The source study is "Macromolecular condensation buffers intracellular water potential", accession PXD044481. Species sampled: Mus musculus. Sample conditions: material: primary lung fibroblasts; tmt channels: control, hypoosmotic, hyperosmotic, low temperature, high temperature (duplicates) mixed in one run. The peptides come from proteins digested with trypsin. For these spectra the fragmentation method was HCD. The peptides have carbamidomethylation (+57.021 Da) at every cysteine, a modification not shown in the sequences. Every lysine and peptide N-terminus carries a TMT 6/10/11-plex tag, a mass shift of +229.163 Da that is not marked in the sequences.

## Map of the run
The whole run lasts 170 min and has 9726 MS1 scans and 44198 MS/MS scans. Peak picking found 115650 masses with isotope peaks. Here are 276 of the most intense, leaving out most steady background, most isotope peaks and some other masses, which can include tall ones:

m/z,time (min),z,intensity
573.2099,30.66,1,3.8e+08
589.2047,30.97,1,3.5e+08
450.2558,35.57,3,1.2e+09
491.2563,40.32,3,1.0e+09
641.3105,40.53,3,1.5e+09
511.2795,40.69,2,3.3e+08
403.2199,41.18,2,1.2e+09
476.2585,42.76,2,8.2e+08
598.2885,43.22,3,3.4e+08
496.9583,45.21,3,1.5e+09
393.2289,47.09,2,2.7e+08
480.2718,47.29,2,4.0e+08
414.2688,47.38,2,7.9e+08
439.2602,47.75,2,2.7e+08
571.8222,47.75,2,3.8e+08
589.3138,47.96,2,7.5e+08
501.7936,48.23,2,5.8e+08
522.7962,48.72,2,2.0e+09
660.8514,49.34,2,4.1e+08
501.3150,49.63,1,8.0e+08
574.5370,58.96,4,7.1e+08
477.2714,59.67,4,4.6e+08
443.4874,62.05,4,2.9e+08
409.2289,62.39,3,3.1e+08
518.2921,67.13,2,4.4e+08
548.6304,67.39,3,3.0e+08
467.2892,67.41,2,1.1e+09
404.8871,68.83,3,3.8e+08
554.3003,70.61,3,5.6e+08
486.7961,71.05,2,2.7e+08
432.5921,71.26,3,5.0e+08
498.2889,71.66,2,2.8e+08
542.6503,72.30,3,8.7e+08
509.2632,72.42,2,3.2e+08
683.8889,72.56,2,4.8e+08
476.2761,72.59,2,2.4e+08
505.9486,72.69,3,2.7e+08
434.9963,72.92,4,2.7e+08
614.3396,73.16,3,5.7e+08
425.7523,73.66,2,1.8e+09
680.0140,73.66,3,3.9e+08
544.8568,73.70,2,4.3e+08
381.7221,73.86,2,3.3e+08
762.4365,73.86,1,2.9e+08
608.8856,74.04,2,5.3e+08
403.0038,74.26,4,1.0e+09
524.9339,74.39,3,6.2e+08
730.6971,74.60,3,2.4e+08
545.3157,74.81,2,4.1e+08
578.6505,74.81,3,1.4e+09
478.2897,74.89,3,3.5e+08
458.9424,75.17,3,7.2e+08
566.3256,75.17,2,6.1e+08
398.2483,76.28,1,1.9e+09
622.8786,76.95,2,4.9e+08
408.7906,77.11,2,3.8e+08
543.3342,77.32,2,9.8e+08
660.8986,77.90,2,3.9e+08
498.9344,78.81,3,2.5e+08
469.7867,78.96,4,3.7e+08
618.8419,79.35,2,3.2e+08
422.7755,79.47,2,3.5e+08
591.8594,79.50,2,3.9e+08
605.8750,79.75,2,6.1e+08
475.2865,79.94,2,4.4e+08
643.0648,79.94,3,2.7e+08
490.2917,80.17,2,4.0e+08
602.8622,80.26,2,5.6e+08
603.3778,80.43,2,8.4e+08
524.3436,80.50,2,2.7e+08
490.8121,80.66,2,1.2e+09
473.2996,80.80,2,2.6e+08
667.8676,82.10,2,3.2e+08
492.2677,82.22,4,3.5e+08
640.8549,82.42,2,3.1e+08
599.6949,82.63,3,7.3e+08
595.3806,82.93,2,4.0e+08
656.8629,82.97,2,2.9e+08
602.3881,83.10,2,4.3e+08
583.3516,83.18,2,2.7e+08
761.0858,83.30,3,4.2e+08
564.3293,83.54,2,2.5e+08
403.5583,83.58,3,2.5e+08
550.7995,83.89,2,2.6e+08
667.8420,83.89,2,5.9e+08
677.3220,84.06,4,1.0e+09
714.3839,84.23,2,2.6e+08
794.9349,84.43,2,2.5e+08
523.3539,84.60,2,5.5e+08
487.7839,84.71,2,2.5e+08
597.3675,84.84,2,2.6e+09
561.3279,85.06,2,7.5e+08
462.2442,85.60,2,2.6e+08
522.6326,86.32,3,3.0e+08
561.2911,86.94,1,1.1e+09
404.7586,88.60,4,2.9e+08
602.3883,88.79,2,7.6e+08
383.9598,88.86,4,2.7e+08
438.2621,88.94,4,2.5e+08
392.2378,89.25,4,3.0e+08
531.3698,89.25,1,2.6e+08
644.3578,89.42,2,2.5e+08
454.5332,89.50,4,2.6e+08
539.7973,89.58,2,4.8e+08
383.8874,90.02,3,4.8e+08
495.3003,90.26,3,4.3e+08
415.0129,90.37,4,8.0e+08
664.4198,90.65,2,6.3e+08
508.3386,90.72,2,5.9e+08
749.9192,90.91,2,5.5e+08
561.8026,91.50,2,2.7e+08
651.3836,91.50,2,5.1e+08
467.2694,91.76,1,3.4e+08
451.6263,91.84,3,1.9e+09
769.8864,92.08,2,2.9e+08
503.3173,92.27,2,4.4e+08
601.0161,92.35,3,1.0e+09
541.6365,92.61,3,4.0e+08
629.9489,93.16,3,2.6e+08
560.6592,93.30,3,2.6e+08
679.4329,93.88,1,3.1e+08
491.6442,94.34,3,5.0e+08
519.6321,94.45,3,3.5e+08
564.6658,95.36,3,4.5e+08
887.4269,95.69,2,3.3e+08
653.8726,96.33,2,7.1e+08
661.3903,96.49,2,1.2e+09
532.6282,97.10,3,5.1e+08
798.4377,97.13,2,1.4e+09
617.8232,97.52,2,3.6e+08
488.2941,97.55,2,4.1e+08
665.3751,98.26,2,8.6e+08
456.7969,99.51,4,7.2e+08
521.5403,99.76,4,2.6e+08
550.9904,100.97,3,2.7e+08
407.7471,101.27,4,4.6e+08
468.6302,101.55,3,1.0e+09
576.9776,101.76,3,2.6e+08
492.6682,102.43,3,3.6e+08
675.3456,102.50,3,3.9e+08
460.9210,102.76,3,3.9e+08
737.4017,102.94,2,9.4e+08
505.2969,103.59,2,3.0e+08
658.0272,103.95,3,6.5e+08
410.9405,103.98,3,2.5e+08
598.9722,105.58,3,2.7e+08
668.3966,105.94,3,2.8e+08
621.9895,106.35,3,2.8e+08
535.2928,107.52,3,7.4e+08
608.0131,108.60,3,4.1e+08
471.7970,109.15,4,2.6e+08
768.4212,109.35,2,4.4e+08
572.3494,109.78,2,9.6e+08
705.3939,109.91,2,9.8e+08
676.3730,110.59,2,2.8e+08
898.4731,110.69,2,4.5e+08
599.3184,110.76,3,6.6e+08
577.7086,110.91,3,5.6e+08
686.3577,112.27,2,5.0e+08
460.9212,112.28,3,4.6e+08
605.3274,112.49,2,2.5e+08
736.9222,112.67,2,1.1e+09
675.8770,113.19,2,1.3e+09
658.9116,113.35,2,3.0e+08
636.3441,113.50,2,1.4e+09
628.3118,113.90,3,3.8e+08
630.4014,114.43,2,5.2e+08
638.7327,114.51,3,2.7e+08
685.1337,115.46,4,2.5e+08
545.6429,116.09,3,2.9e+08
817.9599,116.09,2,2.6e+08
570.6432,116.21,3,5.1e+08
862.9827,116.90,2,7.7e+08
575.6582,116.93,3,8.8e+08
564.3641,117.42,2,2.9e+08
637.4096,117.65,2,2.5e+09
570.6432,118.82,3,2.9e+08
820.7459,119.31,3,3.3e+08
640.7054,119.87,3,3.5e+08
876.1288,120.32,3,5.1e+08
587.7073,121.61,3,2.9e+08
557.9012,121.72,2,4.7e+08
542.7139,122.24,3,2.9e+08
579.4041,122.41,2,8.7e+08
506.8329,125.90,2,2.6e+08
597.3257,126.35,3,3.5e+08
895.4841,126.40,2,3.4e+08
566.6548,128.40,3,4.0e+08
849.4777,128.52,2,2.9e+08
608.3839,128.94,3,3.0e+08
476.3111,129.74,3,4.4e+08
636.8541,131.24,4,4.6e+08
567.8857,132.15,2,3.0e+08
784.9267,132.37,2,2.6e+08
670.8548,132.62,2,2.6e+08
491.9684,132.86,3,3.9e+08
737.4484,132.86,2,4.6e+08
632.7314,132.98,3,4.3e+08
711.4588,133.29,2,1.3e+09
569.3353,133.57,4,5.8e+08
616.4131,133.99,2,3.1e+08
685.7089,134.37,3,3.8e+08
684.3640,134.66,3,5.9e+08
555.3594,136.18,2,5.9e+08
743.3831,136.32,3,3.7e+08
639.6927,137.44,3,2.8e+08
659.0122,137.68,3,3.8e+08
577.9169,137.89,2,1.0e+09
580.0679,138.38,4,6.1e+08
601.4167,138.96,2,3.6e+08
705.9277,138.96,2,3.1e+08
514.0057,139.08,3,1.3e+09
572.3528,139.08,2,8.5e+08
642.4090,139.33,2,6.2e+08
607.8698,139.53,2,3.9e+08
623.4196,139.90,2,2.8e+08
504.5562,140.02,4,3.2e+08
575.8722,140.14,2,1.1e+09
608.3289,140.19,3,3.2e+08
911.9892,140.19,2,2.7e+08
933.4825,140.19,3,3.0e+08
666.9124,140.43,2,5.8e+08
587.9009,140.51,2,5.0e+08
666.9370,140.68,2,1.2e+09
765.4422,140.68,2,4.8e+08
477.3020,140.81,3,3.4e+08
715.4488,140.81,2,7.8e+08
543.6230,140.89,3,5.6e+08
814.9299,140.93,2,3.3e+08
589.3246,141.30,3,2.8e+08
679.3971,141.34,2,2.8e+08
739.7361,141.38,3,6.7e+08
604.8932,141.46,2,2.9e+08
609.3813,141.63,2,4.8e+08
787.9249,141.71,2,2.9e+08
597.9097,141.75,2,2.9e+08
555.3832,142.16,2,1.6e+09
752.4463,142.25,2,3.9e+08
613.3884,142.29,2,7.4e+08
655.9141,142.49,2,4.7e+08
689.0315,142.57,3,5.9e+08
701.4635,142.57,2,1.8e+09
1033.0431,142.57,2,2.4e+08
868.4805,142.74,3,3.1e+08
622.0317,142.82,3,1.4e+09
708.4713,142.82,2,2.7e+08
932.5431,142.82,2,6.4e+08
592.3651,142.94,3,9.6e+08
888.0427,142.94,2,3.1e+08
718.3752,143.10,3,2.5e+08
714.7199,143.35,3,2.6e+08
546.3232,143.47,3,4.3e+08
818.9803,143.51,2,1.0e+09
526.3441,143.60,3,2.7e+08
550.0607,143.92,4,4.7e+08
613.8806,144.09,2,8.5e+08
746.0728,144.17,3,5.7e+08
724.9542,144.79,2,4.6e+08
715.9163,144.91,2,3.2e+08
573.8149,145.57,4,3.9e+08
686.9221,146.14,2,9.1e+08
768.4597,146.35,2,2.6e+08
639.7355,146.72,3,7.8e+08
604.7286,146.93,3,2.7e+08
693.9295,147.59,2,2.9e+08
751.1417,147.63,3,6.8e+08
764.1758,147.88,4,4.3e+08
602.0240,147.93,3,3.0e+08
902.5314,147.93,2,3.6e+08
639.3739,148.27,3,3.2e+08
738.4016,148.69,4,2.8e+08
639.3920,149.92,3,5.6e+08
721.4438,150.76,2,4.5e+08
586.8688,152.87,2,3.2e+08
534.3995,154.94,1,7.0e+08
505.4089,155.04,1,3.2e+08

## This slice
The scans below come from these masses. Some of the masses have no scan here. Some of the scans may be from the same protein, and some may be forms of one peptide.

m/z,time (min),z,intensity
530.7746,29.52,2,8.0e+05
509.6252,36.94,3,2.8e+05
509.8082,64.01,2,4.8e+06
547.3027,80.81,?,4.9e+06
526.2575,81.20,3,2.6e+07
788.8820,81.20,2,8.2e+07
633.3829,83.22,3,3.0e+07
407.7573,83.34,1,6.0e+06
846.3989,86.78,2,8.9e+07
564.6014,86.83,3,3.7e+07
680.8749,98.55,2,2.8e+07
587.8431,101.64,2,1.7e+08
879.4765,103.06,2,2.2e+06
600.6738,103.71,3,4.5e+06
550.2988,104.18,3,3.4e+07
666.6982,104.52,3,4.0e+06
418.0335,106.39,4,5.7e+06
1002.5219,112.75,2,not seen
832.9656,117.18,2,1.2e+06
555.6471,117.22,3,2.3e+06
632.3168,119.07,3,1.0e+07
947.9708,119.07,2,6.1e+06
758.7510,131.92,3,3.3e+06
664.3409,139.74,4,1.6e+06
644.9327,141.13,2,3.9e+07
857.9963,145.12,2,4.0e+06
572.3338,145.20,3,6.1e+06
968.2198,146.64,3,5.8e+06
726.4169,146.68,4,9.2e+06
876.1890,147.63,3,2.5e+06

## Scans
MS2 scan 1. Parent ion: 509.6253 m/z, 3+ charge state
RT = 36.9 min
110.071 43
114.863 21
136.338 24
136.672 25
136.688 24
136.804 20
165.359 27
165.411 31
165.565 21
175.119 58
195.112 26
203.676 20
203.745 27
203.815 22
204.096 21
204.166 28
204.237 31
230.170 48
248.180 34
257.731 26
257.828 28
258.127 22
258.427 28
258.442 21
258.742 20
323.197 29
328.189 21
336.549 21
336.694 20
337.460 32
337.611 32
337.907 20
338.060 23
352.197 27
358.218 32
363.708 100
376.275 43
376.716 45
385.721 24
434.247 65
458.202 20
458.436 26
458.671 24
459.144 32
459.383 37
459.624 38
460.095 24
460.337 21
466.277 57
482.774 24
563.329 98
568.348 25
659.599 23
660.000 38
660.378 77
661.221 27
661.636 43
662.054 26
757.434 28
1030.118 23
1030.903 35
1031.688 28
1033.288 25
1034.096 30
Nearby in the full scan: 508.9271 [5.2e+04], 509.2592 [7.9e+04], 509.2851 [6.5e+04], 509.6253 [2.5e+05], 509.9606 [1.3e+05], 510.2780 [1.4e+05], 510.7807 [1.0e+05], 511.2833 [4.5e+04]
Best hit: REGTPPPPPPPR [probable]
From: Nuclear receptor corepressor 2 (Ncor2, Q9WU42)
Peak assignments: y_1 at 175.119 | y_4 at 466.277 | y_5 at 563.329 | y_6 at 660.378 | y_7 at 757.434 | b_5^2 at 385.721 | b_6^2 at 434.247 | b_7^2 at 482.774 | y_3-NH3 at 352.197 | b_4-H2O^2 at 328.189 | b_5-H2O^2 at 376.716 | intact tag at 230.170

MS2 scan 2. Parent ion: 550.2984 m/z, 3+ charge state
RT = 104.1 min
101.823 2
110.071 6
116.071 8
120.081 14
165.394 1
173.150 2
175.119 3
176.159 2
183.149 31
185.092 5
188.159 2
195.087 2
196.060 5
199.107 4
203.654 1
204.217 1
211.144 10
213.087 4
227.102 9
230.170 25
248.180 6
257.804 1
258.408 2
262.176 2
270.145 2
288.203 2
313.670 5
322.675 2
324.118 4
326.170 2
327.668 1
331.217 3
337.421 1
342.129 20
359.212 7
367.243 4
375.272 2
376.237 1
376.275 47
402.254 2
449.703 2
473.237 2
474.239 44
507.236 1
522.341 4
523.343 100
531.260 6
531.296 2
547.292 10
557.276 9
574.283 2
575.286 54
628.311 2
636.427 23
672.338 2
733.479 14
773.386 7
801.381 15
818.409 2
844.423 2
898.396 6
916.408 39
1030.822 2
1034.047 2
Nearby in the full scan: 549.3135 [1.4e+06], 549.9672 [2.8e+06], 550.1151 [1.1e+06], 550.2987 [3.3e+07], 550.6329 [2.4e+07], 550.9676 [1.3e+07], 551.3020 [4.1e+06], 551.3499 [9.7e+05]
Best hit: EDTPEDPLFK [confident]
From: Dehydrogenase/reductase SDR family member 1 (Dhrs1, Q99L04)
Peak assignments: y_1 at 376.275 | y_2 at 523.343 | y_2^2 at 262.176 | y_3 at 636.427 | y_4 at 733.479 | y_4^2 at 367.243 | b_1 at 359.212 | b_2 at 474.239 | b_3 at 575.286 | b_4 at 672.338 | b_5 at 801.381 | b_6 at 916.408 | b_3-H2O at 557.276 | b_6-H2O at 898.396 | a_1 at 331.217 | a_3 at 547.292 | a_5 at 773.386 | internal PL-CO at 183.149 | internal DP-CO at 185.092 | internal TP at 199.107 | internal PL at 211.144 | internal DP at 213.087 | internal PE at 227.102 | internal PED-H2O at 324.118 | internal DPL at 326.170 | internal PED at 342.129 | internal DPLF at 473.237 | imm F at 120.081 | intact tag at 230.170

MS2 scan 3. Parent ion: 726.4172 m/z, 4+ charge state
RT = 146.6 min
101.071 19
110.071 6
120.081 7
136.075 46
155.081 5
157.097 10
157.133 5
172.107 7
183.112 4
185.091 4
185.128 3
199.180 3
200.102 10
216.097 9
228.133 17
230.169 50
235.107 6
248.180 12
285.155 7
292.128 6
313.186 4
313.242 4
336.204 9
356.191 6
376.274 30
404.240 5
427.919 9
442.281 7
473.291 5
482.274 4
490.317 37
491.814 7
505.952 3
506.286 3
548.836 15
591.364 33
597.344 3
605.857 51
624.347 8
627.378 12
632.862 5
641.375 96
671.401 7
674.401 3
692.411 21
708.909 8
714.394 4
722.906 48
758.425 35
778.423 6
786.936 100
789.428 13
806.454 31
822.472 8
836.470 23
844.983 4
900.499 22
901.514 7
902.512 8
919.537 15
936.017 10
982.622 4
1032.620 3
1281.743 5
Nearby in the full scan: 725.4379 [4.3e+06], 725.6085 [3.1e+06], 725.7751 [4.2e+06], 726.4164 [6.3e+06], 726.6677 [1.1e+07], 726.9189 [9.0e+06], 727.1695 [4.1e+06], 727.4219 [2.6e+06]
Best hit: GRLDVLVNNAYAGVQAILNTTNK [confident]
From: Dehydrogenase/reductase SDR family member 1 (Dhrs1, Q99L04)
Peak assignments: y_1 at 376.274 | y_2 at 490.317 | y_3 at 591.364 | y_4 at 692.411 | y_5 at 806.454 | y_6 at 919.537 | y_7 at 1032.620 | b_4 at 671.401 | b_4^2 at 336.204 | b_6^2 at 442.281 | b_7 at 982.622 | b_7^2 at 491.814 | b_8^2 at 548.836 | b_9^2 at 605.857 | b_10 at 1281.743 | b_10^2 at 641.375 | b_11^2 at 722.906 | b_12^2 at 758.425 | b_13^2 at 786.936 | b_14^2 at 836.470 | b_15^2 at 900.499 | b_16^2 at 936.017 | y_2-NH3 at 473.291 | y_4-H2O at 674.401 | y_5-NH3 at 789.428 | y_6-NH3 at 902.512 | b_9-NH3^2 at 597.344 | b_10-NH3^2 at 632.862 | b_11-NH3^2 at 714.394 | b_13-NH3^2 at 778.423 | internal GV at 157.097 | internal AI-CO at 157.133 | internal QA-CO at 172.107 | internal AI at 185.128 | internal QA at 200.102 | internal NT at 216.097 | internal VQ at 228.133 | internal AY at 235.107 | internal GVQ at 285.155 | internal YAG at 292.128 | internal QAI at 313.186 | internal AGVQ at 356.191 | imm Q at 101.071 | imm Y at 136.075 | intact tag at 230.169

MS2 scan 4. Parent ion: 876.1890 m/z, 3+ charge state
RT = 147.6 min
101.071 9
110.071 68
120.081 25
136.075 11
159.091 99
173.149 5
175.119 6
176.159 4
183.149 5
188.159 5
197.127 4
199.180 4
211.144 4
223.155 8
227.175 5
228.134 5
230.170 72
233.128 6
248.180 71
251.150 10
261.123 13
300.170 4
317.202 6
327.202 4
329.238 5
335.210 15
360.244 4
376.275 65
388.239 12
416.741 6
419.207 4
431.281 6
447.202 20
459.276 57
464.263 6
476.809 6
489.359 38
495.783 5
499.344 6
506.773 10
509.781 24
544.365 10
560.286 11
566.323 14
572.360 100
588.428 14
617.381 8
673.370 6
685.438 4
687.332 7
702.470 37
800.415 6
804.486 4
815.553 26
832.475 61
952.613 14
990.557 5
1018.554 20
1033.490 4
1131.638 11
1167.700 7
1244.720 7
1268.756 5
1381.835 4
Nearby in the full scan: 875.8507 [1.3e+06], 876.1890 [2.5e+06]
Best hit: SAAIPYWLLLTSQHLNVIK picked at isotope +1 [confident]
From: Nischarin (Nisch, Q80TM9)
Peak assignments: y_1 at 376.275 | y_2 at 489.359 | y_3 at 588.428 | y_4 at 702.470 | y_5 at 815.553 | y_6 at 952.613 | y_6^2 at 476.809 | y_8 at 1167.700 | y_9 at 1268.756 | y_10 at 1381.835 | b_1 at 317.202 | b_2 at 388.239 | b_3 at 459.276 | b_4 at 572.360 | b_6 at 832.475 | b_7 at 1018.554 | b_8 at 1131.638 | b_9 at 1244.720 | y_4-NH3 at 685.438 | a_2 at 360.244 | a_3 at 431.281 | a_4 at 544.365 | a_6 at 804.486 | a_7 at 990.557 | internal IP-CO at 183.149 | internal LL-CO at 199.180 | internal IP at 211.144 | internal HL-CO at 223.155 | internal LL at 227.175 | internal LN at 228.134 | internal PY-CO at 233.128 | internal HL at 251.150 | internal PY at 261.123 | internal WL at 300.170 | internal LNV at 327.202 | internal PYW at 447.202 | internal HLNV at 464.263 | internal IPYW at 560.286 | internal PYWLL at 673.370 | imm Q at 101.071 | imm H at 110.071 | imm Y at 136.075 | imm W at 159.091 | intact tag at 230.170

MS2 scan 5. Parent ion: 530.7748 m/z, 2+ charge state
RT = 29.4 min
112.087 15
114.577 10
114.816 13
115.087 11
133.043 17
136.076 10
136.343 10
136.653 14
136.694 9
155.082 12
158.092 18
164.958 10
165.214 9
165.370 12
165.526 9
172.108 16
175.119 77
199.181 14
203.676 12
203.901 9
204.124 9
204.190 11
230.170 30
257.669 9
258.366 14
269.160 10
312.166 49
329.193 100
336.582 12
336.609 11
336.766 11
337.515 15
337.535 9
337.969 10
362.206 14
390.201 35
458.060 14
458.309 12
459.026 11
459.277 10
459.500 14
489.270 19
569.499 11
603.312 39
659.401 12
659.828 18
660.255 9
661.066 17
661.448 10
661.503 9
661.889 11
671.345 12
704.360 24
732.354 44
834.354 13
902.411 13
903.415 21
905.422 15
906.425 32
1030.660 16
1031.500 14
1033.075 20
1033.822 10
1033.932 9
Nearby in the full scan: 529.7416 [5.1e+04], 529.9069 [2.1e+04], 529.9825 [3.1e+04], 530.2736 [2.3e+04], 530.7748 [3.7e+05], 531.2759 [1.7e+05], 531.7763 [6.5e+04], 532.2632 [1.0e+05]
Best hit: CVNEPGR [probable]
From: EGF-containing fibulin-like extracellular matrix protein 2 (Efemp2, Q9WVJ9)
Peak assignments: y_1 at 175.119 | y_3 at 329.193 | y_6 at 671.345 | b_1 at 390.201 | b_2 at 489.270 | b_3 at 603.312 | b_4 at 732.354 | y_1-NH3 at 158.092 | y_3-NH3 at 312.166 | a_1 at 362.206 | a_4 at 704.360 | imm R-NH3 at 112.087 | imm C(cam) at 133.043 | intact tag at 230.170

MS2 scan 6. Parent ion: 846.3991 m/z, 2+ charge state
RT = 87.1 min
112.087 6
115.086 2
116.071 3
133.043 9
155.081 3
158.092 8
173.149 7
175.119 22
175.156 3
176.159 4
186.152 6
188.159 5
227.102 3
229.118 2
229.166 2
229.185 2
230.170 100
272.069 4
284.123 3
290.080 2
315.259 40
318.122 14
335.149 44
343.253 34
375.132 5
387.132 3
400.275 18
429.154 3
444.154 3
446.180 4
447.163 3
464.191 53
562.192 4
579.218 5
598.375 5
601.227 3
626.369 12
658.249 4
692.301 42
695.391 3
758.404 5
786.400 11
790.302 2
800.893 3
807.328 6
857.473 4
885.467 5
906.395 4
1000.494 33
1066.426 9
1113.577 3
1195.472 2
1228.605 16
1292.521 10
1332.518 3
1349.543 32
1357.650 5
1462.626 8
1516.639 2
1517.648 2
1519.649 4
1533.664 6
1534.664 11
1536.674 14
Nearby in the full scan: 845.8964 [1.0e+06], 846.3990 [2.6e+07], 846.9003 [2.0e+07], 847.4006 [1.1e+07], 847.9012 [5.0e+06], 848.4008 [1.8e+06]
Best hit: IGPECVDIDECR [confident]
From: EGF-containing fibulin-like extracellular matrix protein 2 (Efemp2, Q9WVJ9)
Peak assignments: y_1 at 175.119 | y_2 at 335.149 | y_3 at 464.191 | y_4 at 579.218 | y_5 at 692.301 | y_6 at 807.328 | y_7 at 906.395 | y_8 at 1066.426 | y_9 at 1195.472 | y_10 at 1292.521 | y_11 at 1349.543 | b_1 at 343.253 | b_2 at 400.275 | b_4 at 626.369 | b_5 at 786.400 | b_6 at 885.467 | b_7 at 1000.494 | b_8 at 1113.577 | b_9 at 1228.605 | b_10 at 1357.650 | y_1-NH3 at 158.092 | y_2-NH3 at 318.122 | y_3-H2O at 446.180 | y_3-NH3 at 447.163 | y_4-NH3 at 562.192 | y_6-NH3 at 790.302 | y_11-NH3 at 1332.518 | a_1 at 315.259 | a_4 at 598.375 | a_5 at 758.404 | a_6 at 857.473 | internal GP at 155.081 | internal PE at 227.102 | internal DI at 229.118 | internal EC-H2O at 272.069 | internal GPE at 284.123 | internal EC at 290.080 | internal CVD at 375.132 | internal PEC at 387.132 | internal GPEC at 444.154 | internal PECVD at 601.227 | imm R-NH3 at 112.087 | imm C(cam) at 133.043 | intact tag at 230.170

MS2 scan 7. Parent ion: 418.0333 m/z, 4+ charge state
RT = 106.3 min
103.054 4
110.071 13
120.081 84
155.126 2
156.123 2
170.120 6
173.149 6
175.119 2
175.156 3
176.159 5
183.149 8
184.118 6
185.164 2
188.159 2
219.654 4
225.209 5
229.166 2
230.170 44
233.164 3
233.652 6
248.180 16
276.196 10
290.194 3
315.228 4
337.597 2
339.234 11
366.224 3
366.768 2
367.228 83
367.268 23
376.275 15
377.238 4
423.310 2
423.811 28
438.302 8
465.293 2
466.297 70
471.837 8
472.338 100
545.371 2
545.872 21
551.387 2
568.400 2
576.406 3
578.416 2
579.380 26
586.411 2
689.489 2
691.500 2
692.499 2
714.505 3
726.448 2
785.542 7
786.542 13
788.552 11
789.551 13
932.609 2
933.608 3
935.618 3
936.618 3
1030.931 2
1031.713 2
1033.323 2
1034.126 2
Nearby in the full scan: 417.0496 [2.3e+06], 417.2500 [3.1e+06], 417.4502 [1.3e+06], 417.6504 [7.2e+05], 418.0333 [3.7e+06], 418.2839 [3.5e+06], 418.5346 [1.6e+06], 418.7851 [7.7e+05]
Best hit: HVLMIIKK [confident]
From: PDZ domain-containing protein 2 (Pdzd2, E9Q1M1)
Peak assignments: y_1 at 376.275 | y_2^2 at 367.268 | y_3^2 at 423.811 | y_5^2 at 545.872 | b_1 at 367.228 | b_1^2 at 184.118 | b_2 at 466.297 | b_2^2 at 233.652 | b_3 at 579.380 | b_3^2 at 290.194 | y_4-NH3^2 at 471.837 | a_1 at 339.234 | a_2 at 438.302 | a_3 at 551.387 | imm H at 110.071 | intact tag at 230.170

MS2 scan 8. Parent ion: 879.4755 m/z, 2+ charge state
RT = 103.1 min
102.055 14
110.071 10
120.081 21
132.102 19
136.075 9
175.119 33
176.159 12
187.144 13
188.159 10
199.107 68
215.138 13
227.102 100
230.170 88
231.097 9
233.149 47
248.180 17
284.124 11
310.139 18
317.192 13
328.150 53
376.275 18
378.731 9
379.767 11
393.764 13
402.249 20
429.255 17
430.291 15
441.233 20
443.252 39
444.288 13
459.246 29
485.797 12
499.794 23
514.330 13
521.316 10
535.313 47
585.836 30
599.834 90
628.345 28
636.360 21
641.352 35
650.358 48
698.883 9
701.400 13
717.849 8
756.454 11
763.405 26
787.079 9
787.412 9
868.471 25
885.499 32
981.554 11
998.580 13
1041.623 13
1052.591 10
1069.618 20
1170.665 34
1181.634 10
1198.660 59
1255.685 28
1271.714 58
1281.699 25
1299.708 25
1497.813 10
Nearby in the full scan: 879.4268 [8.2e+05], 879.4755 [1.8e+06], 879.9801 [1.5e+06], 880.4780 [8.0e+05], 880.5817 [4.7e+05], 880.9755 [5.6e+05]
Best hit: QRLEEIAETPETI [confident]
From: Ras association domain-containing protein 2 (Rassf2, Q8BMS9)
Peak assignments: y_1 at 132.102 | y_2 at 233.149 | y_4 at 459.246 | b_2 at 514.330 | b_4 at 756.454 | b_5 at 885.499 | b_6 at 998.580 | b_6^2 at 499.794 | b_7 at 1069.618 | b_7^2 at 535.313 | b_8 at 1198.660 | b_8^2 at 599.834 | b_9 at 1299.708 | b_9^2 at 650.358 | b_10^2 at 698.883 | b_11^2 at 763.405 | y_2-H2O at 215.138 | y_4-H2O at 441.233 | b_5-NH3 at 868.471 | b_6-NH3 at 981.554 | b_7-NH3 at 1052.591 | b_8-NH3 at 1181.634 | b_9-H2O at 1281.699 | b_9-H2O^2 at 641.352 | a_7 at 1041.623 | a_8 at 1170.665 | a_9 at 1271.714 | internal TP at 199.107 | internal PE at 227.102 | internal ET at 231.097 | internal ETP-H2O at 310.139 | internal ETP at 328.150 | imm E at 102.055 | intact tag at 230.170

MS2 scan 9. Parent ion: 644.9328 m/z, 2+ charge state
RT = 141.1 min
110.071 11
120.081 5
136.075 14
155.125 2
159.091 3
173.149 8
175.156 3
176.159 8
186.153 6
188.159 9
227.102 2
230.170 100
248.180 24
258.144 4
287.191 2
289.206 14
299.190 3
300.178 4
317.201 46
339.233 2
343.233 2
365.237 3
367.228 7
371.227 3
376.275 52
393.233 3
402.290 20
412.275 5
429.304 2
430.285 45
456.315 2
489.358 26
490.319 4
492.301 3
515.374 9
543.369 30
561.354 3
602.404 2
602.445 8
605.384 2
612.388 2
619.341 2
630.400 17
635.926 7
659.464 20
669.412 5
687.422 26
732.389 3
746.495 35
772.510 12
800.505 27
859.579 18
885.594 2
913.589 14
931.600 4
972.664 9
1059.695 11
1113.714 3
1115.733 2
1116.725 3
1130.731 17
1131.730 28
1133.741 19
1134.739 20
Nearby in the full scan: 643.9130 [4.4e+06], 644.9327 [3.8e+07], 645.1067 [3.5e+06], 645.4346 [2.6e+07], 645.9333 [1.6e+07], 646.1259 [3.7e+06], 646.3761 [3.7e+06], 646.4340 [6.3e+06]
Best hit: SLLSGLLK [possible]; else SILSGIIK [possible]
Leucine and isoleucine cannot be told apart here.
From: RAC-alpha serine/threonine-protein kinase (Akt1, P31750)
Peak assignments (best match): y_1 at 376.275 | y_2 at 489.358 | y_3 at 602.445 | y_4 at 659.464 | y_5 at 746.495 | y_6 at 859.579 | y_7 at 972.664 | b_1 at 317.201 | b_2 at 430.285 | b_3 at 543.369 | b_4 at 630.400 | b_5 at 687.422 | b_6 at 800.505 | b_7 at 913.589 | y_5-NH3^2 at 365.237 | b_2-H2O at 412.275 | b_4-H2O at 612.388 | b_5-H2O at 669.412 | a_1 at 289.206 | a_2 at 402.290 | a_3 at 515.374 | a_4 at 602.404 | a_6 at 772.510 | a_7 at 885.594 | parent-H2O^2 at 635.926 | internal LSG at 258.144 | internal LLSG at 371.227 | intact tag at 230.170

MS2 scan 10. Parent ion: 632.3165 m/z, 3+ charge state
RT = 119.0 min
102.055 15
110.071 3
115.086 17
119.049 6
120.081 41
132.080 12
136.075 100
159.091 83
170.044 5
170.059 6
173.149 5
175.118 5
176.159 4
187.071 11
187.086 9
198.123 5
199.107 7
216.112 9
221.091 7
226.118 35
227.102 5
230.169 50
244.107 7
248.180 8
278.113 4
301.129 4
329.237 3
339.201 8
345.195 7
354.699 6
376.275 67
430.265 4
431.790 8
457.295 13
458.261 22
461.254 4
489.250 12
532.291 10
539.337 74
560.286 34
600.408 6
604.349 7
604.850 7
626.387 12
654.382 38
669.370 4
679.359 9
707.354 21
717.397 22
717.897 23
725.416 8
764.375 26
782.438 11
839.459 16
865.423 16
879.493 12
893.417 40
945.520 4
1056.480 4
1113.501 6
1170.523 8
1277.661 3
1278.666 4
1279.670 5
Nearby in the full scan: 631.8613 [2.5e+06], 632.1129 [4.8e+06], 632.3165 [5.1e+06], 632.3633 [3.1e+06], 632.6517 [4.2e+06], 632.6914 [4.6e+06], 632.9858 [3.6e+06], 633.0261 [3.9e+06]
Best hit: DGSAFGEYGGWYK [confident]
From: Kinesin light chain 1 (Klc1, O88447)
Peak assignments: y_1 at 376.275 | y_2 at 539.337 | y_3 at 725.416 | y_4 at 782.438 | y_5 at 839.459 | b_1 at 345.195 | b_3 at 489.250 | b_4 at 560.286 | b_5 at 707.354 | b_6 at 764.375 | b_7 at 893.417 | b_8 at 1056.480 | b_9 at 1113.501 | b_10 at 1170.523 | y_3-NH3^2 at 354.699 | a_3 at 461.254 | a_4 at 532.291 | a_5 at 679.359 | a_7 at 865.423 | internal GE at 187.071 | internal GW-CO at 216.112 | internal YG at 221.091 | internal GW at 244.107 | internal YGG at 278.113 | internal GGW at 301.129 | imm E at 102.055 | imm F at 120.081 | imm Y at 136.075 | imm W at 159.091 | intact tag at 230.169

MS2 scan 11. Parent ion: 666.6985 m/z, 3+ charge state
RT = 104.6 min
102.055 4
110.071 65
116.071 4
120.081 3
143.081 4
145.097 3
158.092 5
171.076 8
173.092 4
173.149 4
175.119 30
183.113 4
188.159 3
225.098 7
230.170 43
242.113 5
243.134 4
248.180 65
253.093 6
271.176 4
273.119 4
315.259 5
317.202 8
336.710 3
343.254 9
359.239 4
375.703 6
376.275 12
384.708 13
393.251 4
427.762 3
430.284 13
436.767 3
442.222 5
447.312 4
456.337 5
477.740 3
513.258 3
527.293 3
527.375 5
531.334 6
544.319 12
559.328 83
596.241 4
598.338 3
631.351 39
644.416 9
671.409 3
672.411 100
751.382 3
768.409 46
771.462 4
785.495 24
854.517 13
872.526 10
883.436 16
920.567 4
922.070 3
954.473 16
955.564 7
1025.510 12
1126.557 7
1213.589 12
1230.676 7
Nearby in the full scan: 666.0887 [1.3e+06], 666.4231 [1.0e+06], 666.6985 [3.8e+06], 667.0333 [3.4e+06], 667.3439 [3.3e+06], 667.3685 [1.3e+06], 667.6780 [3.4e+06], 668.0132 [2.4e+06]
Best hit: SLELISTAADHSNAAIR [confident]
From: FYVE, RhoGEF and PH domain-containing protein 3 (Fgd3, O88842)
Peak assignments: y_1 at 175.119 | y_3 at 359.239 | y_5 at 544.319 | y_6 at 631.351 | y_7 at 768.409 | y_7^2 at 384.708 | y_8 at 883.436 | y_8^2 at 442.222 | y_9 at 954.473 | y_9^2 at 477.740 | y_10 at 1025.510 | y_10^2 at 513.258 | y_11 at 1126.557 | y_12 at 1213.589 | b_1 at 317.202 | b_2 at 430.284 | b_3 at 559.328 | b_4 at 672.411 | b_5 at 785.495 | b_6 at 872.526 | b_10 at 1230.676 | y_1-NH3 at 158.092 | y_2-NH3 at 271.176 | y_5-NH3 at 527.293 | y_7-NH3 at 751.382 | y_7-H2O^2 at 375.703 | b_6-H2O at 854.517 | b_7-H2O at 955.564 | a_3 at 531.334 | a_4 at 644.416 | internal AA at 143.081 | internal TA-CO at 145.097 | internal TA at 173.092 | internal HS at 225.098 | internal LE at 243.134 | internal DH at 253.093 | internal SNA at 273.119 | imm E at 102.055 | imm H at 110.071 | intact tag at 230.170

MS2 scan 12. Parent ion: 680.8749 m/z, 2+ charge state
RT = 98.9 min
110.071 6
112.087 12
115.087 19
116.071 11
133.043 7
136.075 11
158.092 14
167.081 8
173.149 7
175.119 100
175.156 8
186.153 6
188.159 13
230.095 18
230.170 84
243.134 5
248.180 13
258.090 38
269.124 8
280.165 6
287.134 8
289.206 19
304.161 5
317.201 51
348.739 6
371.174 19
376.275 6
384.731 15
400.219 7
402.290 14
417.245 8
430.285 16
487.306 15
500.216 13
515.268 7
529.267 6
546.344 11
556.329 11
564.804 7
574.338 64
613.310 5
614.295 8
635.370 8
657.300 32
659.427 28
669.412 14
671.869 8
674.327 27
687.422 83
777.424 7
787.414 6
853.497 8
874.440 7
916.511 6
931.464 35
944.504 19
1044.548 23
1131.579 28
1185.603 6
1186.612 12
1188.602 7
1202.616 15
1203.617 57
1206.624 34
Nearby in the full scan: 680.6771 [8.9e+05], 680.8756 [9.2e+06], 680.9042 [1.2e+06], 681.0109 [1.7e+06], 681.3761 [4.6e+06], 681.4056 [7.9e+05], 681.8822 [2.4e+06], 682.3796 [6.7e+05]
Best hit: SIGSLPCLER [confident]
From: Nischarin (Nisch, Q80TM9)
Peak assignments: y_1 at 175.119 | y_2 at 304.161 | y_3 at 417.245 | y_5 at 674.327 | y_6 at 787.414 | y_7 at 874.440 | y_8 at 931.464 | y_9 at 1044.548 | b_1 at 317.201 | b_2 at 430.285 | b_3 at 487.306 | b_4 at 574.338 | b_5 at 687.422 | b_7 at 944.504 | y_1-NH3 at 158.092 | y_2-NH3 at 287.134 | y_3-NH3 at 400.219 | y_5-NH3 at 657.300 | b_4-H2O at 556.329 | b_5-H2O at 669.412 | a_1 at 289.206 | a_2 at 402.290 | a_4 at 546.344 | a_5 at 659.427 | a_7 at 916.511 | parent-H2O^2 at 671.869 | internal PC-CO at 230.095 | internal LE at 243.134 | internal PC at 258.090 | internal LPC at 371.174 | internal PCLE at 500.216 | imm R-NH3 at 112.087 | imm C(cam) at 133.043 | intact tag at 230.170

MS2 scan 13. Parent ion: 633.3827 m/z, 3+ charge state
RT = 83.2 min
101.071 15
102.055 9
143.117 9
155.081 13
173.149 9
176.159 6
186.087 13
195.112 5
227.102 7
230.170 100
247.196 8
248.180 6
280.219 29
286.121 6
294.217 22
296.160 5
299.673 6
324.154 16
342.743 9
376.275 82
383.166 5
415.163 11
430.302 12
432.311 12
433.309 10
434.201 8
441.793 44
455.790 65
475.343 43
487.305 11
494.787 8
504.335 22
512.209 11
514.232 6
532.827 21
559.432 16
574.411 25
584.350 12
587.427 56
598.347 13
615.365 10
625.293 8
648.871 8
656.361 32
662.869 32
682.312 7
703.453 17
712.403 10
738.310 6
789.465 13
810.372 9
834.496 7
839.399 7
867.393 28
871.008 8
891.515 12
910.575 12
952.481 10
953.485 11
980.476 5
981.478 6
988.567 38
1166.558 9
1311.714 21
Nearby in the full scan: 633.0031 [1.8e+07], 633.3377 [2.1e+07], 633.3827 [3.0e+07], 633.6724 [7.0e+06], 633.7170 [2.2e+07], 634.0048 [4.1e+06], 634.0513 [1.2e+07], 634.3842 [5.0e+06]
Best hit: KPPEPGMEVVK [confident]
From: Phosphoribosylformylglycinamidine synthase (Pfas, Q5SUR0)
Peak assignments: y_1 at 376.275 | y_2 at 475.343 | y_3 at 574.411 | y_4 at 703.453 | y_5 at 834.496 | y_6 at 891.515 | y_7 at 988.567 | y_7^2 at 494.787 | y_10 at 1311.714 | y_10^2 at 656.361 | b_1 at 587.427 | b_1^2 at 294.217 | b_2^2 at 342.743 | b_4 at 910.575 | b_4^2 at 455.790 | b_6^2 at 532.827 | b_7^2 at 598.347 | b_8^2 at 662.869 | b_9^2 at 712.403 | a_1 at 559.432 | internal PG at 155.081 | internal PP at 195.112 | internal PE at 227.102 | internal PGM at 286.121 | internal PPE at 324.154 | internal EPGM at 415.163 | internal PGMEV at 514.232 | imm E at 102.055 | intact tag at 230.170

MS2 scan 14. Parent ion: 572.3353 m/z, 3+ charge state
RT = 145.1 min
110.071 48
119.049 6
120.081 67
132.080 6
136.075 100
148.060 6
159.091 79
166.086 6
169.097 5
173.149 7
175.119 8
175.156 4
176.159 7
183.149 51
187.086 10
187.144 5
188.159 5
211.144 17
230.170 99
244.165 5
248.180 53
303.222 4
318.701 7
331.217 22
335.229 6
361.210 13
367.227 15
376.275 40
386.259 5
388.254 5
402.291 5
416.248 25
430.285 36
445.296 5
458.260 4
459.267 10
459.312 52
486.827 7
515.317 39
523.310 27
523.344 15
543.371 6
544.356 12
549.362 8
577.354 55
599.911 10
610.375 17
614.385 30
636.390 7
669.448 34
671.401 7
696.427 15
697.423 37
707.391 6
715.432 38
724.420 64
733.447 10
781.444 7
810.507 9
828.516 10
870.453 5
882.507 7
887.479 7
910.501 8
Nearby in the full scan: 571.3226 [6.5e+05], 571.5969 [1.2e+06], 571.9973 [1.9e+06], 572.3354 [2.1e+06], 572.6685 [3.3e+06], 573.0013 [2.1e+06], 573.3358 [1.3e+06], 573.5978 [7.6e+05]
Best hit: WVVTLYNSKF [confident]
From: Dehydrogenase/reductase SDR family member 1 (Dhrs1, Q99L04)
Peak assignments: y_1 at 166.086 | y_2 at 523.344 | y_3 at 610.375 | y_4 at 724.420 | y_5 at 887.479 | b_1 at 416.248 | b_2 at 515.317 | b_3 at 614.385 | b_4 at 715.432 | b_5 at 828.516 | y_4-NH3 at 707.391 | y_5-NH3 at 870.453 | b_4-H2O at 697.423 | b_5-H2O at 810.507 | a_1 at 388.254 | internal SK at 445.296 | imm F at 120.081 | imm Y at 136.075 | imm W at 159.091 | intact tag at 230.170

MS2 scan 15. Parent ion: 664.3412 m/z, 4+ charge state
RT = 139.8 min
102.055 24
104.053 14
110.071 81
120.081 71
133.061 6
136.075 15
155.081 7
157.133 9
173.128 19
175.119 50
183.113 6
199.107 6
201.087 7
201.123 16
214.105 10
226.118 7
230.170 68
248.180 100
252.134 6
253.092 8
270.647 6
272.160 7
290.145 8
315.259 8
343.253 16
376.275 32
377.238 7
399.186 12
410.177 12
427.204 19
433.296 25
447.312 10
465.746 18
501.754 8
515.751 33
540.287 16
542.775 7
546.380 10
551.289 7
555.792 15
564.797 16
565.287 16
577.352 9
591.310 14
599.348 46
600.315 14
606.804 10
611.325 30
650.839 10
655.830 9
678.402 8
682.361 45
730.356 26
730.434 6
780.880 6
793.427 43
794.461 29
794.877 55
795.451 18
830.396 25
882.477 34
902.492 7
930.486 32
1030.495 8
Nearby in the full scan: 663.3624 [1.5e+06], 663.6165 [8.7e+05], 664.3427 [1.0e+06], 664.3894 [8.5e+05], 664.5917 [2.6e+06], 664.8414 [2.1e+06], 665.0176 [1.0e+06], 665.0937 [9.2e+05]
Best hit: LSFTDHPTAEMEAISLAALHDR [confident]
From: Phosphoribosylformylglycinamidine synthase (Pfas, Q5SUR0)
Peak assignments: y_1 at 175.119 | y_2 at 290.145 | y_3 at 427.204 | y_3^2 at 214.105 | y_4 at 540.287 | y_4^2 at 270.647 | y_5 at 611.325 | y_6 at 682.361 | y_7 at 795.451 | y_8 at 882.477 | b_1 at 343.253 | b_3 at 577.352 | b_4 at 678.402 | b_5 at 793.427 | b_6 at 930.486 | b_6^2 at 465.746 | b_8^2 at 564.797 | b_9^2 at 600.315 | b_11^2 at 730.356 | b_12^2 at 794.877 | b_13^2 at 830.396 | y_3-NH3 at 410.177 | y_19-H2O^2 at 1030.495 | b_8-H2O^2 at 555.792 | b_9-H2O^2 at 591.310 | b_10-H2O^2 at 655.830 | a_1 at 315.259 | a_6 at 902.492 | internal IS-CO at 173.128 | internal IS-H2O at 183.113 | internal PT at 199.107 | internal AE at 201.087 | internal IS at 201.123 | internal DH at 253.092 | internal AIS at 272.160 | internal PTAE at 399.186 | imm E at 102.055 | imm M at 104.053 | imm H at 110.071 | imm F at 120.081 | intact tag at 230.170

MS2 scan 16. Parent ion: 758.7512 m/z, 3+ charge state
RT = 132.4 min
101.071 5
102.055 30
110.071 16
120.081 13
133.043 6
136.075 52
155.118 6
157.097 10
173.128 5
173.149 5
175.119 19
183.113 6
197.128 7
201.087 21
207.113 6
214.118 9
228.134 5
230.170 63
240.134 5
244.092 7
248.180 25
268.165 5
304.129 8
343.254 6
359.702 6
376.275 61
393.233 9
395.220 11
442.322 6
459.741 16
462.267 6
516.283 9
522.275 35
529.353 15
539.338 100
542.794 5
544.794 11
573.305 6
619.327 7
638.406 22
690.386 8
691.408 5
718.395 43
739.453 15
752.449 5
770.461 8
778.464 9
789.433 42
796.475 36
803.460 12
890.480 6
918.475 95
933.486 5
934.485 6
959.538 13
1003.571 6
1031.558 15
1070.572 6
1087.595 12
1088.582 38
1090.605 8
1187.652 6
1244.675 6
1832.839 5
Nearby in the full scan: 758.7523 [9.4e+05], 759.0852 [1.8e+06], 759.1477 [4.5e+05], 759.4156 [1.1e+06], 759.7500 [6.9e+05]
Best hit: YEPVAEIGVGAYGTVYK [confident]
From: Cyclin-dependent kinase 4 (Cdk4, P30285)
Peak assignments: y_1 at 376.275 | y_2 at 539.338 | y_3 at 638.406 | y_4 at 739.453 | y_5 at 796.475 | y_6 at 959.538 | y_8 at 1087.595 | b_1 at 393.233 | b_2 at 522.275 | b_3 at 619.327 | b_4 at 718.395 | b_5 at 789.433 | b_6 at 918.475 | b_7 at 1031.558 | b_8 at 1088.582 | b_9 at 1187.652 | b_10 at 1244.675 | y_5-H2O at 778.464 | b_8-H2O at 1070.572 | a_6 at 890.480 | a_7 at 1003.571 | internal GV at 157.097 | internal PV at 197.128 | internal AE at 201.087 | internal GVG at 214.118 | internal VGA at 228.134 | internal PVA at 268.165 | imm E at 102.055 | imm Y at 136.075 | intact tag at 230.170

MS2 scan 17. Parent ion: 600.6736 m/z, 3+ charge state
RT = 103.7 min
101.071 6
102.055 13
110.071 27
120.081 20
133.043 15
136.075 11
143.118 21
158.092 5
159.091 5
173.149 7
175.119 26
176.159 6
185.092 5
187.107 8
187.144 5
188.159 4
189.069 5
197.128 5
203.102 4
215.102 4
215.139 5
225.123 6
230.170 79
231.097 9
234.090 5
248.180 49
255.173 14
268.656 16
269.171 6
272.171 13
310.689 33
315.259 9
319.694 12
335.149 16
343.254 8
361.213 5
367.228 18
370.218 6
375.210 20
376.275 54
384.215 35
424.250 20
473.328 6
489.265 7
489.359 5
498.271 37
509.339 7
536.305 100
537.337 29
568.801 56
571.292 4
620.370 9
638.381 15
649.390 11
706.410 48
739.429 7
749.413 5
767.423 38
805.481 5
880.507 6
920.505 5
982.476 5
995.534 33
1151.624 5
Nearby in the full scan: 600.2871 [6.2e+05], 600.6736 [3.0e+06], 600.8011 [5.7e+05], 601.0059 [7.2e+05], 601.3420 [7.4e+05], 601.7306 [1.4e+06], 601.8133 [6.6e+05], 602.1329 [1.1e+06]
Best hit: HGLTELDVGICK [confident]
From: Pseudouridylate synthase 7 homolog (Pus7, Q91VU7)
Peak assignments: y_1 at 376.275 | y_2 at 536.305 | y_2^2 at 268.656 | y_3 at 649.390 | y_4 at 706.410 | y_5 at 805.481 | y_6 at 920.505 | b_1 at 367.228 | b_2 at 424.250 | b_3 at 537.337 | b_3^2 at 269.171 | b_4 at 638.381 | b_4^2 at 319.694 | b_5 at 767.423 | b_5^2 at 384.215 | b_6 at 880.507 | b_7 at 995.534 | b_7^2 at 498.271 | b_9 at 1151.624 | b_4-H2O at 620.370 | b_4-H2O^2 at 310.689 | b_5-H2O at 749.413 | b_5-H2O^2 at 375.210 | b_7-H2O^2 at 489.265 | a_3 at 509.339 | a_5 at 739.429 | internal DV-CO at 187.107 | internal LT-CO at 187.144 | internal LT-H2O at 197.128 | internal TE-CO at 203.102 | internal DV at 215.102 | internal LT at 215.139 | internal TE at 231.097 | imm E at 102.055 | imm H at 110.071 | imm C(cam) at 133.043 | intact tag at 230.170

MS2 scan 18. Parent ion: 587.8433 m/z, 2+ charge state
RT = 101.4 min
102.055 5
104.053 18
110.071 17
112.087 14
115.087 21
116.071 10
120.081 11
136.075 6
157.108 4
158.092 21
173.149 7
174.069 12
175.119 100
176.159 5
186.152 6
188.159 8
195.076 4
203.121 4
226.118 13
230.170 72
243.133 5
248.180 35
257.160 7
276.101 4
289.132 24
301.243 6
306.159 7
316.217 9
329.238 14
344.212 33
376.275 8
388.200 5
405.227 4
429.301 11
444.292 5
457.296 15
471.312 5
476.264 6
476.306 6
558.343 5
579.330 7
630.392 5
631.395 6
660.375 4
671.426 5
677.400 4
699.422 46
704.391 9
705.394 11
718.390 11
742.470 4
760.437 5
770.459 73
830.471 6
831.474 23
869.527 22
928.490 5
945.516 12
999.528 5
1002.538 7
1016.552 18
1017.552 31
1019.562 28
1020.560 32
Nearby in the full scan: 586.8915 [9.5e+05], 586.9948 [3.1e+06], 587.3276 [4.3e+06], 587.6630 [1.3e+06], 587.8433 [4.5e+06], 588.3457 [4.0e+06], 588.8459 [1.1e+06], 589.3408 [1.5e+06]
Best hit: NIELAVMR [confident]
From: Proteasome subunit alpha type-7 (Psma7, Q9Z2U0)
Peak assignments: y_1 at 175.119 | y_2 at 306.159 | y_3 at 405.227 | y_4 at 476.264 | y_6 at 718.390 | y_7 at 831.474 | b_1 at 344.212 | b_2 at 457.296 | b_4 at 699.422 | b_5 at 770.459 | b_6 at 869.527 | y_1-H2O at 157.108 | y_1-NH3 at 158.092 | y_2-NH3 at 289.132 | y_3-NH3 at 388.200 | a_1 at 316.217 | a_2 at 429.301 | a_3 at 558.343 | a_4 at 671.426 | parent-NH3^2 at 579.330 | internal IE at 243.133 | imm E at 102.055 | imm M at 104.053 | imm R-NH3 at 112.087 | intact tag at 230.170

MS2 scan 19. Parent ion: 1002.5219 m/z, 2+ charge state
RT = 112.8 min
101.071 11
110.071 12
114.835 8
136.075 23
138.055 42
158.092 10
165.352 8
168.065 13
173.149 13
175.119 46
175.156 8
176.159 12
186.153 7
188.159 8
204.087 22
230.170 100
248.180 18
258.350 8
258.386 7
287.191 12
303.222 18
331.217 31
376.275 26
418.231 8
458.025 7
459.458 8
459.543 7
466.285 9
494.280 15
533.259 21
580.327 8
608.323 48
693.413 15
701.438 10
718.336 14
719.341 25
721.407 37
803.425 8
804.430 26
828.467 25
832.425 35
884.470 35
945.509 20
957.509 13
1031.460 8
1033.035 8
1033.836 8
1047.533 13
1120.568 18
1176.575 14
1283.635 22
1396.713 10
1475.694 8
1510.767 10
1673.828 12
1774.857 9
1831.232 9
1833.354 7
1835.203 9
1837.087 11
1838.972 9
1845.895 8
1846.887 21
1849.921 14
Best hit: TYNLYYEGQNLQLR [confident]
From: Ras association domain-containing protein 2 (Rassf2, Q8BMS9)
Peak assignments: y_1 at 175.119 | y_7 at 828.467 | y_8 at 957.509 | y_9 at 1120.568 | y_10 at 1283.635 | y_11 at 1396.713 | y_12 at 1510.767 | y_13 at 1673.828 | b_1 at 331.217 | b_2 at 494.280 | b_3 at 608.323 | b_4 at 721.407 | b_5 at 884.470 | b_6 at 1047.533 | b_7 at 1176.575 | b_10 at 1475.694 | y_1-NH3 at 158.092 | a_1 at 303.222 | a_2 at 466.285 | a_3 at 580.327 | a_4 at 693.413 | imm Q at 101.071 | imm Y at 136.075 | intact tag at 230.170

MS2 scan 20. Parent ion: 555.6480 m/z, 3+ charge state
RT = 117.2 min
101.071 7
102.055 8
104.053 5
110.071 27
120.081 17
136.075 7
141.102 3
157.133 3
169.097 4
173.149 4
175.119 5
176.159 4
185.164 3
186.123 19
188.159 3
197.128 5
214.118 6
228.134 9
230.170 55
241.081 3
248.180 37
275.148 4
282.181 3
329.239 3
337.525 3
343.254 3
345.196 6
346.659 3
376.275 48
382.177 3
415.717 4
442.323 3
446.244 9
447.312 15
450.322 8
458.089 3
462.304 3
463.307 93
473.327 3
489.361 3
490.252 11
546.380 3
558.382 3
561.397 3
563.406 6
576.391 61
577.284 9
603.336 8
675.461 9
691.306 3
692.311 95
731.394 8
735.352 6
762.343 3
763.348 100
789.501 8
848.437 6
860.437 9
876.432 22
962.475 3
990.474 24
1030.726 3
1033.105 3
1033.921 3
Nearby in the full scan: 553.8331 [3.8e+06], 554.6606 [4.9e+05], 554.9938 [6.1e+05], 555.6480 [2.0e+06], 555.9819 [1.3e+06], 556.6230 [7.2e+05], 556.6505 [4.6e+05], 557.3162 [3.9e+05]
Best hit: DTMDAINVLSK [confident]
From: Pseudouridylate synthase 7 homolog (Pus7, Q91VU7)
Peak assignments: y_1 at 376.275 | y_2 at 463.307 | y_3 at 576.391 | y_4 at 675.461 | y_5 at 789.501 | b_1 at 345.196 | b_2 at 446.244 | b_3 at 577.284 | b_4 at 692.311 | b_5 at 763.348 | b_6 at 876.432 | b_7 at 990.474 | y_3-H2O at 558.382 | a_5 at 735.352 | a_6 at 848.437 | a_7 at 962.475 | internal NV-CO at 186.123 | internal NV at 214.118 | internal IN at 228.134 | imm M at 104.053 | intact tag at 230.170

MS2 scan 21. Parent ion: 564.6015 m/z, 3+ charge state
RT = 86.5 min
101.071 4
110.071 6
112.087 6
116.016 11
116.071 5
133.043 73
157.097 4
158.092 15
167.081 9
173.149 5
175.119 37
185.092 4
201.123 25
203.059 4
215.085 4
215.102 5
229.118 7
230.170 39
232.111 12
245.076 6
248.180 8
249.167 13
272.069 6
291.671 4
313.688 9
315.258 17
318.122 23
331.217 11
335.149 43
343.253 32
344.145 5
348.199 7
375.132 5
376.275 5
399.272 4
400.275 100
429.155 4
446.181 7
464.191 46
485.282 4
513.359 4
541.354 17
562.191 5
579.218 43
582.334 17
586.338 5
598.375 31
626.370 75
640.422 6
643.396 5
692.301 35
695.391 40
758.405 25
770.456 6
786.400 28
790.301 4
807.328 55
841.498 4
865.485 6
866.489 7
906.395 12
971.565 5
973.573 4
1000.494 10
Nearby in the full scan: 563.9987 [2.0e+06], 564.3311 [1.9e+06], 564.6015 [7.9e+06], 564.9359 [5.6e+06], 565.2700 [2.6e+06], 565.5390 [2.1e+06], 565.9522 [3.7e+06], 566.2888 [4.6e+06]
The same neutral mass as scan 6, at another charge. The peaks in common include scan 6's b_7, y_1, y_2, y_3, y_4, y_5, y_6 and y_7.
Best hit: IGPECVDIDECR [confident]
From: EGF-containing fibulin-like extracellular matrix protein 2 (Efemp2, Q9WVJ9)
Peak assignments: y_1 at 175.119 | y_2 at 335.149 | y_3 at 464.191 | y_4 at 579.218 | y_5 at 692.301 | y_6 at 807.328 | y_7 at 906.395 | b_1 at 343.253 | b_2 at 400.275 | b_4 at 626.370 | b_5 at 786.400 | b_7 at 1000.494 | y_1-NH3 at 158.092 | y_2-NH3 at 318.122 | y_3-H2O at 446.181 | y_4-NH3 at 562.191 | y_6-NH3 at 790.301 | a_1 at 315.258 | a_4 at 598.375 | a_5 at 758.405 | internal DI-CO at 201.123 | internal VD at 215.102 | internal DI at 229.118 | internal DE at 245.076 | internal DID at 344.145 | internal CVD at 375.132 | imm R-NH3 at 112.087 | imm C(cam) at 133.043 | intact tag at 230.170

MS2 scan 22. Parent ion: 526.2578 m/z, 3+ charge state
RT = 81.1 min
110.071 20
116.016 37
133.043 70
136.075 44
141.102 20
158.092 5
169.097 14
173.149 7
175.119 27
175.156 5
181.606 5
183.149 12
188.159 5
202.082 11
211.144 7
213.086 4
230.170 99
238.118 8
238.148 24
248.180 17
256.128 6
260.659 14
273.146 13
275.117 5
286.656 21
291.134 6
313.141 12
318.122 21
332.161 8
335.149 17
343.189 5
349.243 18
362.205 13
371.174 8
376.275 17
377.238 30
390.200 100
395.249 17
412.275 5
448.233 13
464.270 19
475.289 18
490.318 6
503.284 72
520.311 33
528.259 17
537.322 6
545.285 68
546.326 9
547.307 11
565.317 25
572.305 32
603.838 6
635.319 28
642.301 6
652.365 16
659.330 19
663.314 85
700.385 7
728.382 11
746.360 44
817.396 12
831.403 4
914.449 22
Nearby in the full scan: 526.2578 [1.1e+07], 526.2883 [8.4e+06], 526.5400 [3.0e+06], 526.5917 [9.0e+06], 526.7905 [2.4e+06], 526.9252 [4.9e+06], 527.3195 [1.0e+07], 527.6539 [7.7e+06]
Best hit: CLCPASNPLCR [confident]
From: EGF-containing fibulin-like extracellular matrix protein 2 (Efemp2, Q9WVJ9)
Peak assignments: y_1 at 175.119 | y_2 at 335.149 | y_3 at 448.233 | y_4 at 545.285 | y_4^2 at 273.146 | y_5 at 659.330 | y_6 at 746.360 | y_7 at 817.396 | y_8 at 914.449 | b_1 at 390.200 | b_2 at 503.284 | b_3 at 663.314 | b_5 at 831.403 | y_1-NH3 at 158.092 | y_2-NH3 at 318.122 | y_4-NH3 at 528.259 | y_5-NH3 at 642.301 | a_1 at 362.205 | a_2 at 475.289 | a_3 at 635.319 | internal PA-CO at 141.102 | internal PA at 169.097 | internal PL-CO at 183.149 | internal SN at 202.082 | internal PL at 211.144 | internal PAS-H2O at 238.118 | internal PAS at 256.128 | internal LCP at 371.174 | imm C(cam) at 133.043 | intact tag at 230.170

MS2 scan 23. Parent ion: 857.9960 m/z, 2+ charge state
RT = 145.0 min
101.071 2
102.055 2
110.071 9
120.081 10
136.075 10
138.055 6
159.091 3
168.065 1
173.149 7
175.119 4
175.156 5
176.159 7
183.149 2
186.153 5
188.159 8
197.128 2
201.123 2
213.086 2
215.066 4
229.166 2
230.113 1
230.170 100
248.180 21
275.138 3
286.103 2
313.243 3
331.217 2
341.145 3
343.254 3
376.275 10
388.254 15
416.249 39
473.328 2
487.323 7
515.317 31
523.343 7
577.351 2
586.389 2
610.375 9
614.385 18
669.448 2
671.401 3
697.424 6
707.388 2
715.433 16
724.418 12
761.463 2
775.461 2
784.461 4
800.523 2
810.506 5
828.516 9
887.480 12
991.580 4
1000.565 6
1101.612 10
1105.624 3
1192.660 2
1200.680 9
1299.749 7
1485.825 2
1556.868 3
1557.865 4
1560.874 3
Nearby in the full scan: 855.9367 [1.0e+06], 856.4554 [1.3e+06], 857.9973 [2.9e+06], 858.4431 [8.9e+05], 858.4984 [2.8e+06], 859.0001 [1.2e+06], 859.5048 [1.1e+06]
Same neutral mass as scan 14, at another charge and at about the same time. The peaks in common include scan 14's b_2, b_3, b_4, b_5, y_2, y_3, y_4 and y_5.
Best hit: WVVTLYNSKF [confident]
From: Dehydrogenase/reductase SDR family member 1 (Dhrs1, Q99L04)
Peak assignments: y_2 at 523.343 | y_3 at 610.375 | y_4 at 724.418 | y_5 at 887.480 | y_6 at 1000.565 | y_7 at 1101.612 | y_8 at 1200.680 | y_9 at 1299.749 | b_1 at 416.249 | b_2 at 515.317 | b_3 at 614.385 | b_4 at 715.433 | b_5 at 828.516 | b_6 at 991.580 | b_7 at 1105.624 | b_8 at 1192.660 | b_9^2 at 775.461 | y_4-NH3 at 707.388 | b_4-H2O at 697.424 | b_5-H2O at 810.506 | a_1 at 388.254 | a_2 at 487.323 | a_3 at 586.389 | a_5 at 800.523 | internal VT at 201.123 | imm F at 120.081 | imm Y at 136.075 | imm W at 159.091 | intact tag at 230.170

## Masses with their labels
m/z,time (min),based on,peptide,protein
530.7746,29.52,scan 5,CVNEPGR,Efemp2
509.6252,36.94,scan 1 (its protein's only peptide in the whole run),REGTPPPPPPPR,Ncor2 (rests on one peptide)
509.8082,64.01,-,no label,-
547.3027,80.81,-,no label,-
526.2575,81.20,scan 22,CLCPASNPLCR,Efemp2
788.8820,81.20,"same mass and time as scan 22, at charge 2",CLCPASNPLCR,Efemp2
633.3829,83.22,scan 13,KPPEPGMEVVK,Pfas
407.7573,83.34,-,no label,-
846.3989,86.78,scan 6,IGPECVDIDECR,Efemp2
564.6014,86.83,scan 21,IGPECVDIDECR,Efemp2
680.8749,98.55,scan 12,SIGSLPCLER,Nisch
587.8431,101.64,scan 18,NIELAVMR,Psma7
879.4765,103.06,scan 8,QRLEEIAETPETI,Rassf2
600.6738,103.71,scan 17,HGLTELDVGICK,Pus7
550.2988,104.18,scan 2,EDTPEDPLFK,Dhrs1
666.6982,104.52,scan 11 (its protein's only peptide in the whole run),SLELISTAADHSNAAIR,Fgd3 (rests on one peptide)
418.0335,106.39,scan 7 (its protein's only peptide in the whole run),HVLMIIKK,Pdzd2 (rests on one peptide)
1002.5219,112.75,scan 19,TYNLYYEGQNLQLR,Rassf2
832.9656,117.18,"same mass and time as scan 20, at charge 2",DTMDAINVLSK,Pus7
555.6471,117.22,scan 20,DTMDAINVLSK,Pus7
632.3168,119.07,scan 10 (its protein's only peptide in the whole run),DGSAFGEYGGWYK,Klc1 (rests on one peptide)
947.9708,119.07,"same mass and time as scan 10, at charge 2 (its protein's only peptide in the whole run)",DGSAFGEYGGWYK,Klc1 (rests on one peptide)
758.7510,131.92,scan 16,YEPVAEIGVGAYGTVYK,Cdk4
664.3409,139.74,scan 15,LSFTDHPTAEMEAISLAALHDR,Pfas
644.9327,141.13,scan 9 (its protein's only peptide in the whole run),SLLSGLLK (I or L uncertain),Akt1 (rests on one peptide)
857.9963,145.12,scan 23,WVVTLYNSKF,Dhrs1
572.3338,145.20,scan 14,WVVTLYNSKF,Dhrs1
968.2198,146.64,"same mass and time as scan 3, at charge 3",GRLDVLVNNAYAGVQAILNTTNK,Dhrs1
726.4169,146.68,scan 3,GRLDVLVNNAYAGVQAILNTTNK,Dhrs1
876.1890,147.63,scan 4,SAAIPYWLLLTSQHLNVIK picked at isotope +1,Nisch

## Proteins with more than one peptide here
- Scans 2, 3, 14 and 23: 3 peptides of Dehydrogenase/reductase SDR family member 1 (Dhrs1, Q99L04). These scans cover residues 84-106, 208-217 and 304-313 of its 313 residues.
- Scans 4 and 12: 2 peptides of Nischarin (Nisch, Q80TM9). These scans cover residues 399-408 and 903-921 of its 1593 residues.
- Scans 5, 6, 21 and 22: 3 peptides of EGF-containing fibulin-like extracellular matrix protein 2 (Efemp2, Q9WVJ9). These scans cover residues 158-169, 258-264 and 327-337 of its 443 residues.
- Scans 8 and 19: 2 peptides of Ras association domain-containing protein 2 (Rassf2, Q8BMS9). These scans cover residues 29-42 and 314-326 of its 326 residues.
- Scans 13 and 15: 2 peptides of Phosphoribosylformylglycinamidine synthase (Pfas, Q5SUR0). These scans cover residues 127-148 and 441-451 of its 1337 residues.
- Scans 17 and 20: 2 peptides of Pseudouridylate synthase 7 homolog (Pus7, Q91VU7). These scans cover residues 106-117 and 267-277 of its 660 residues.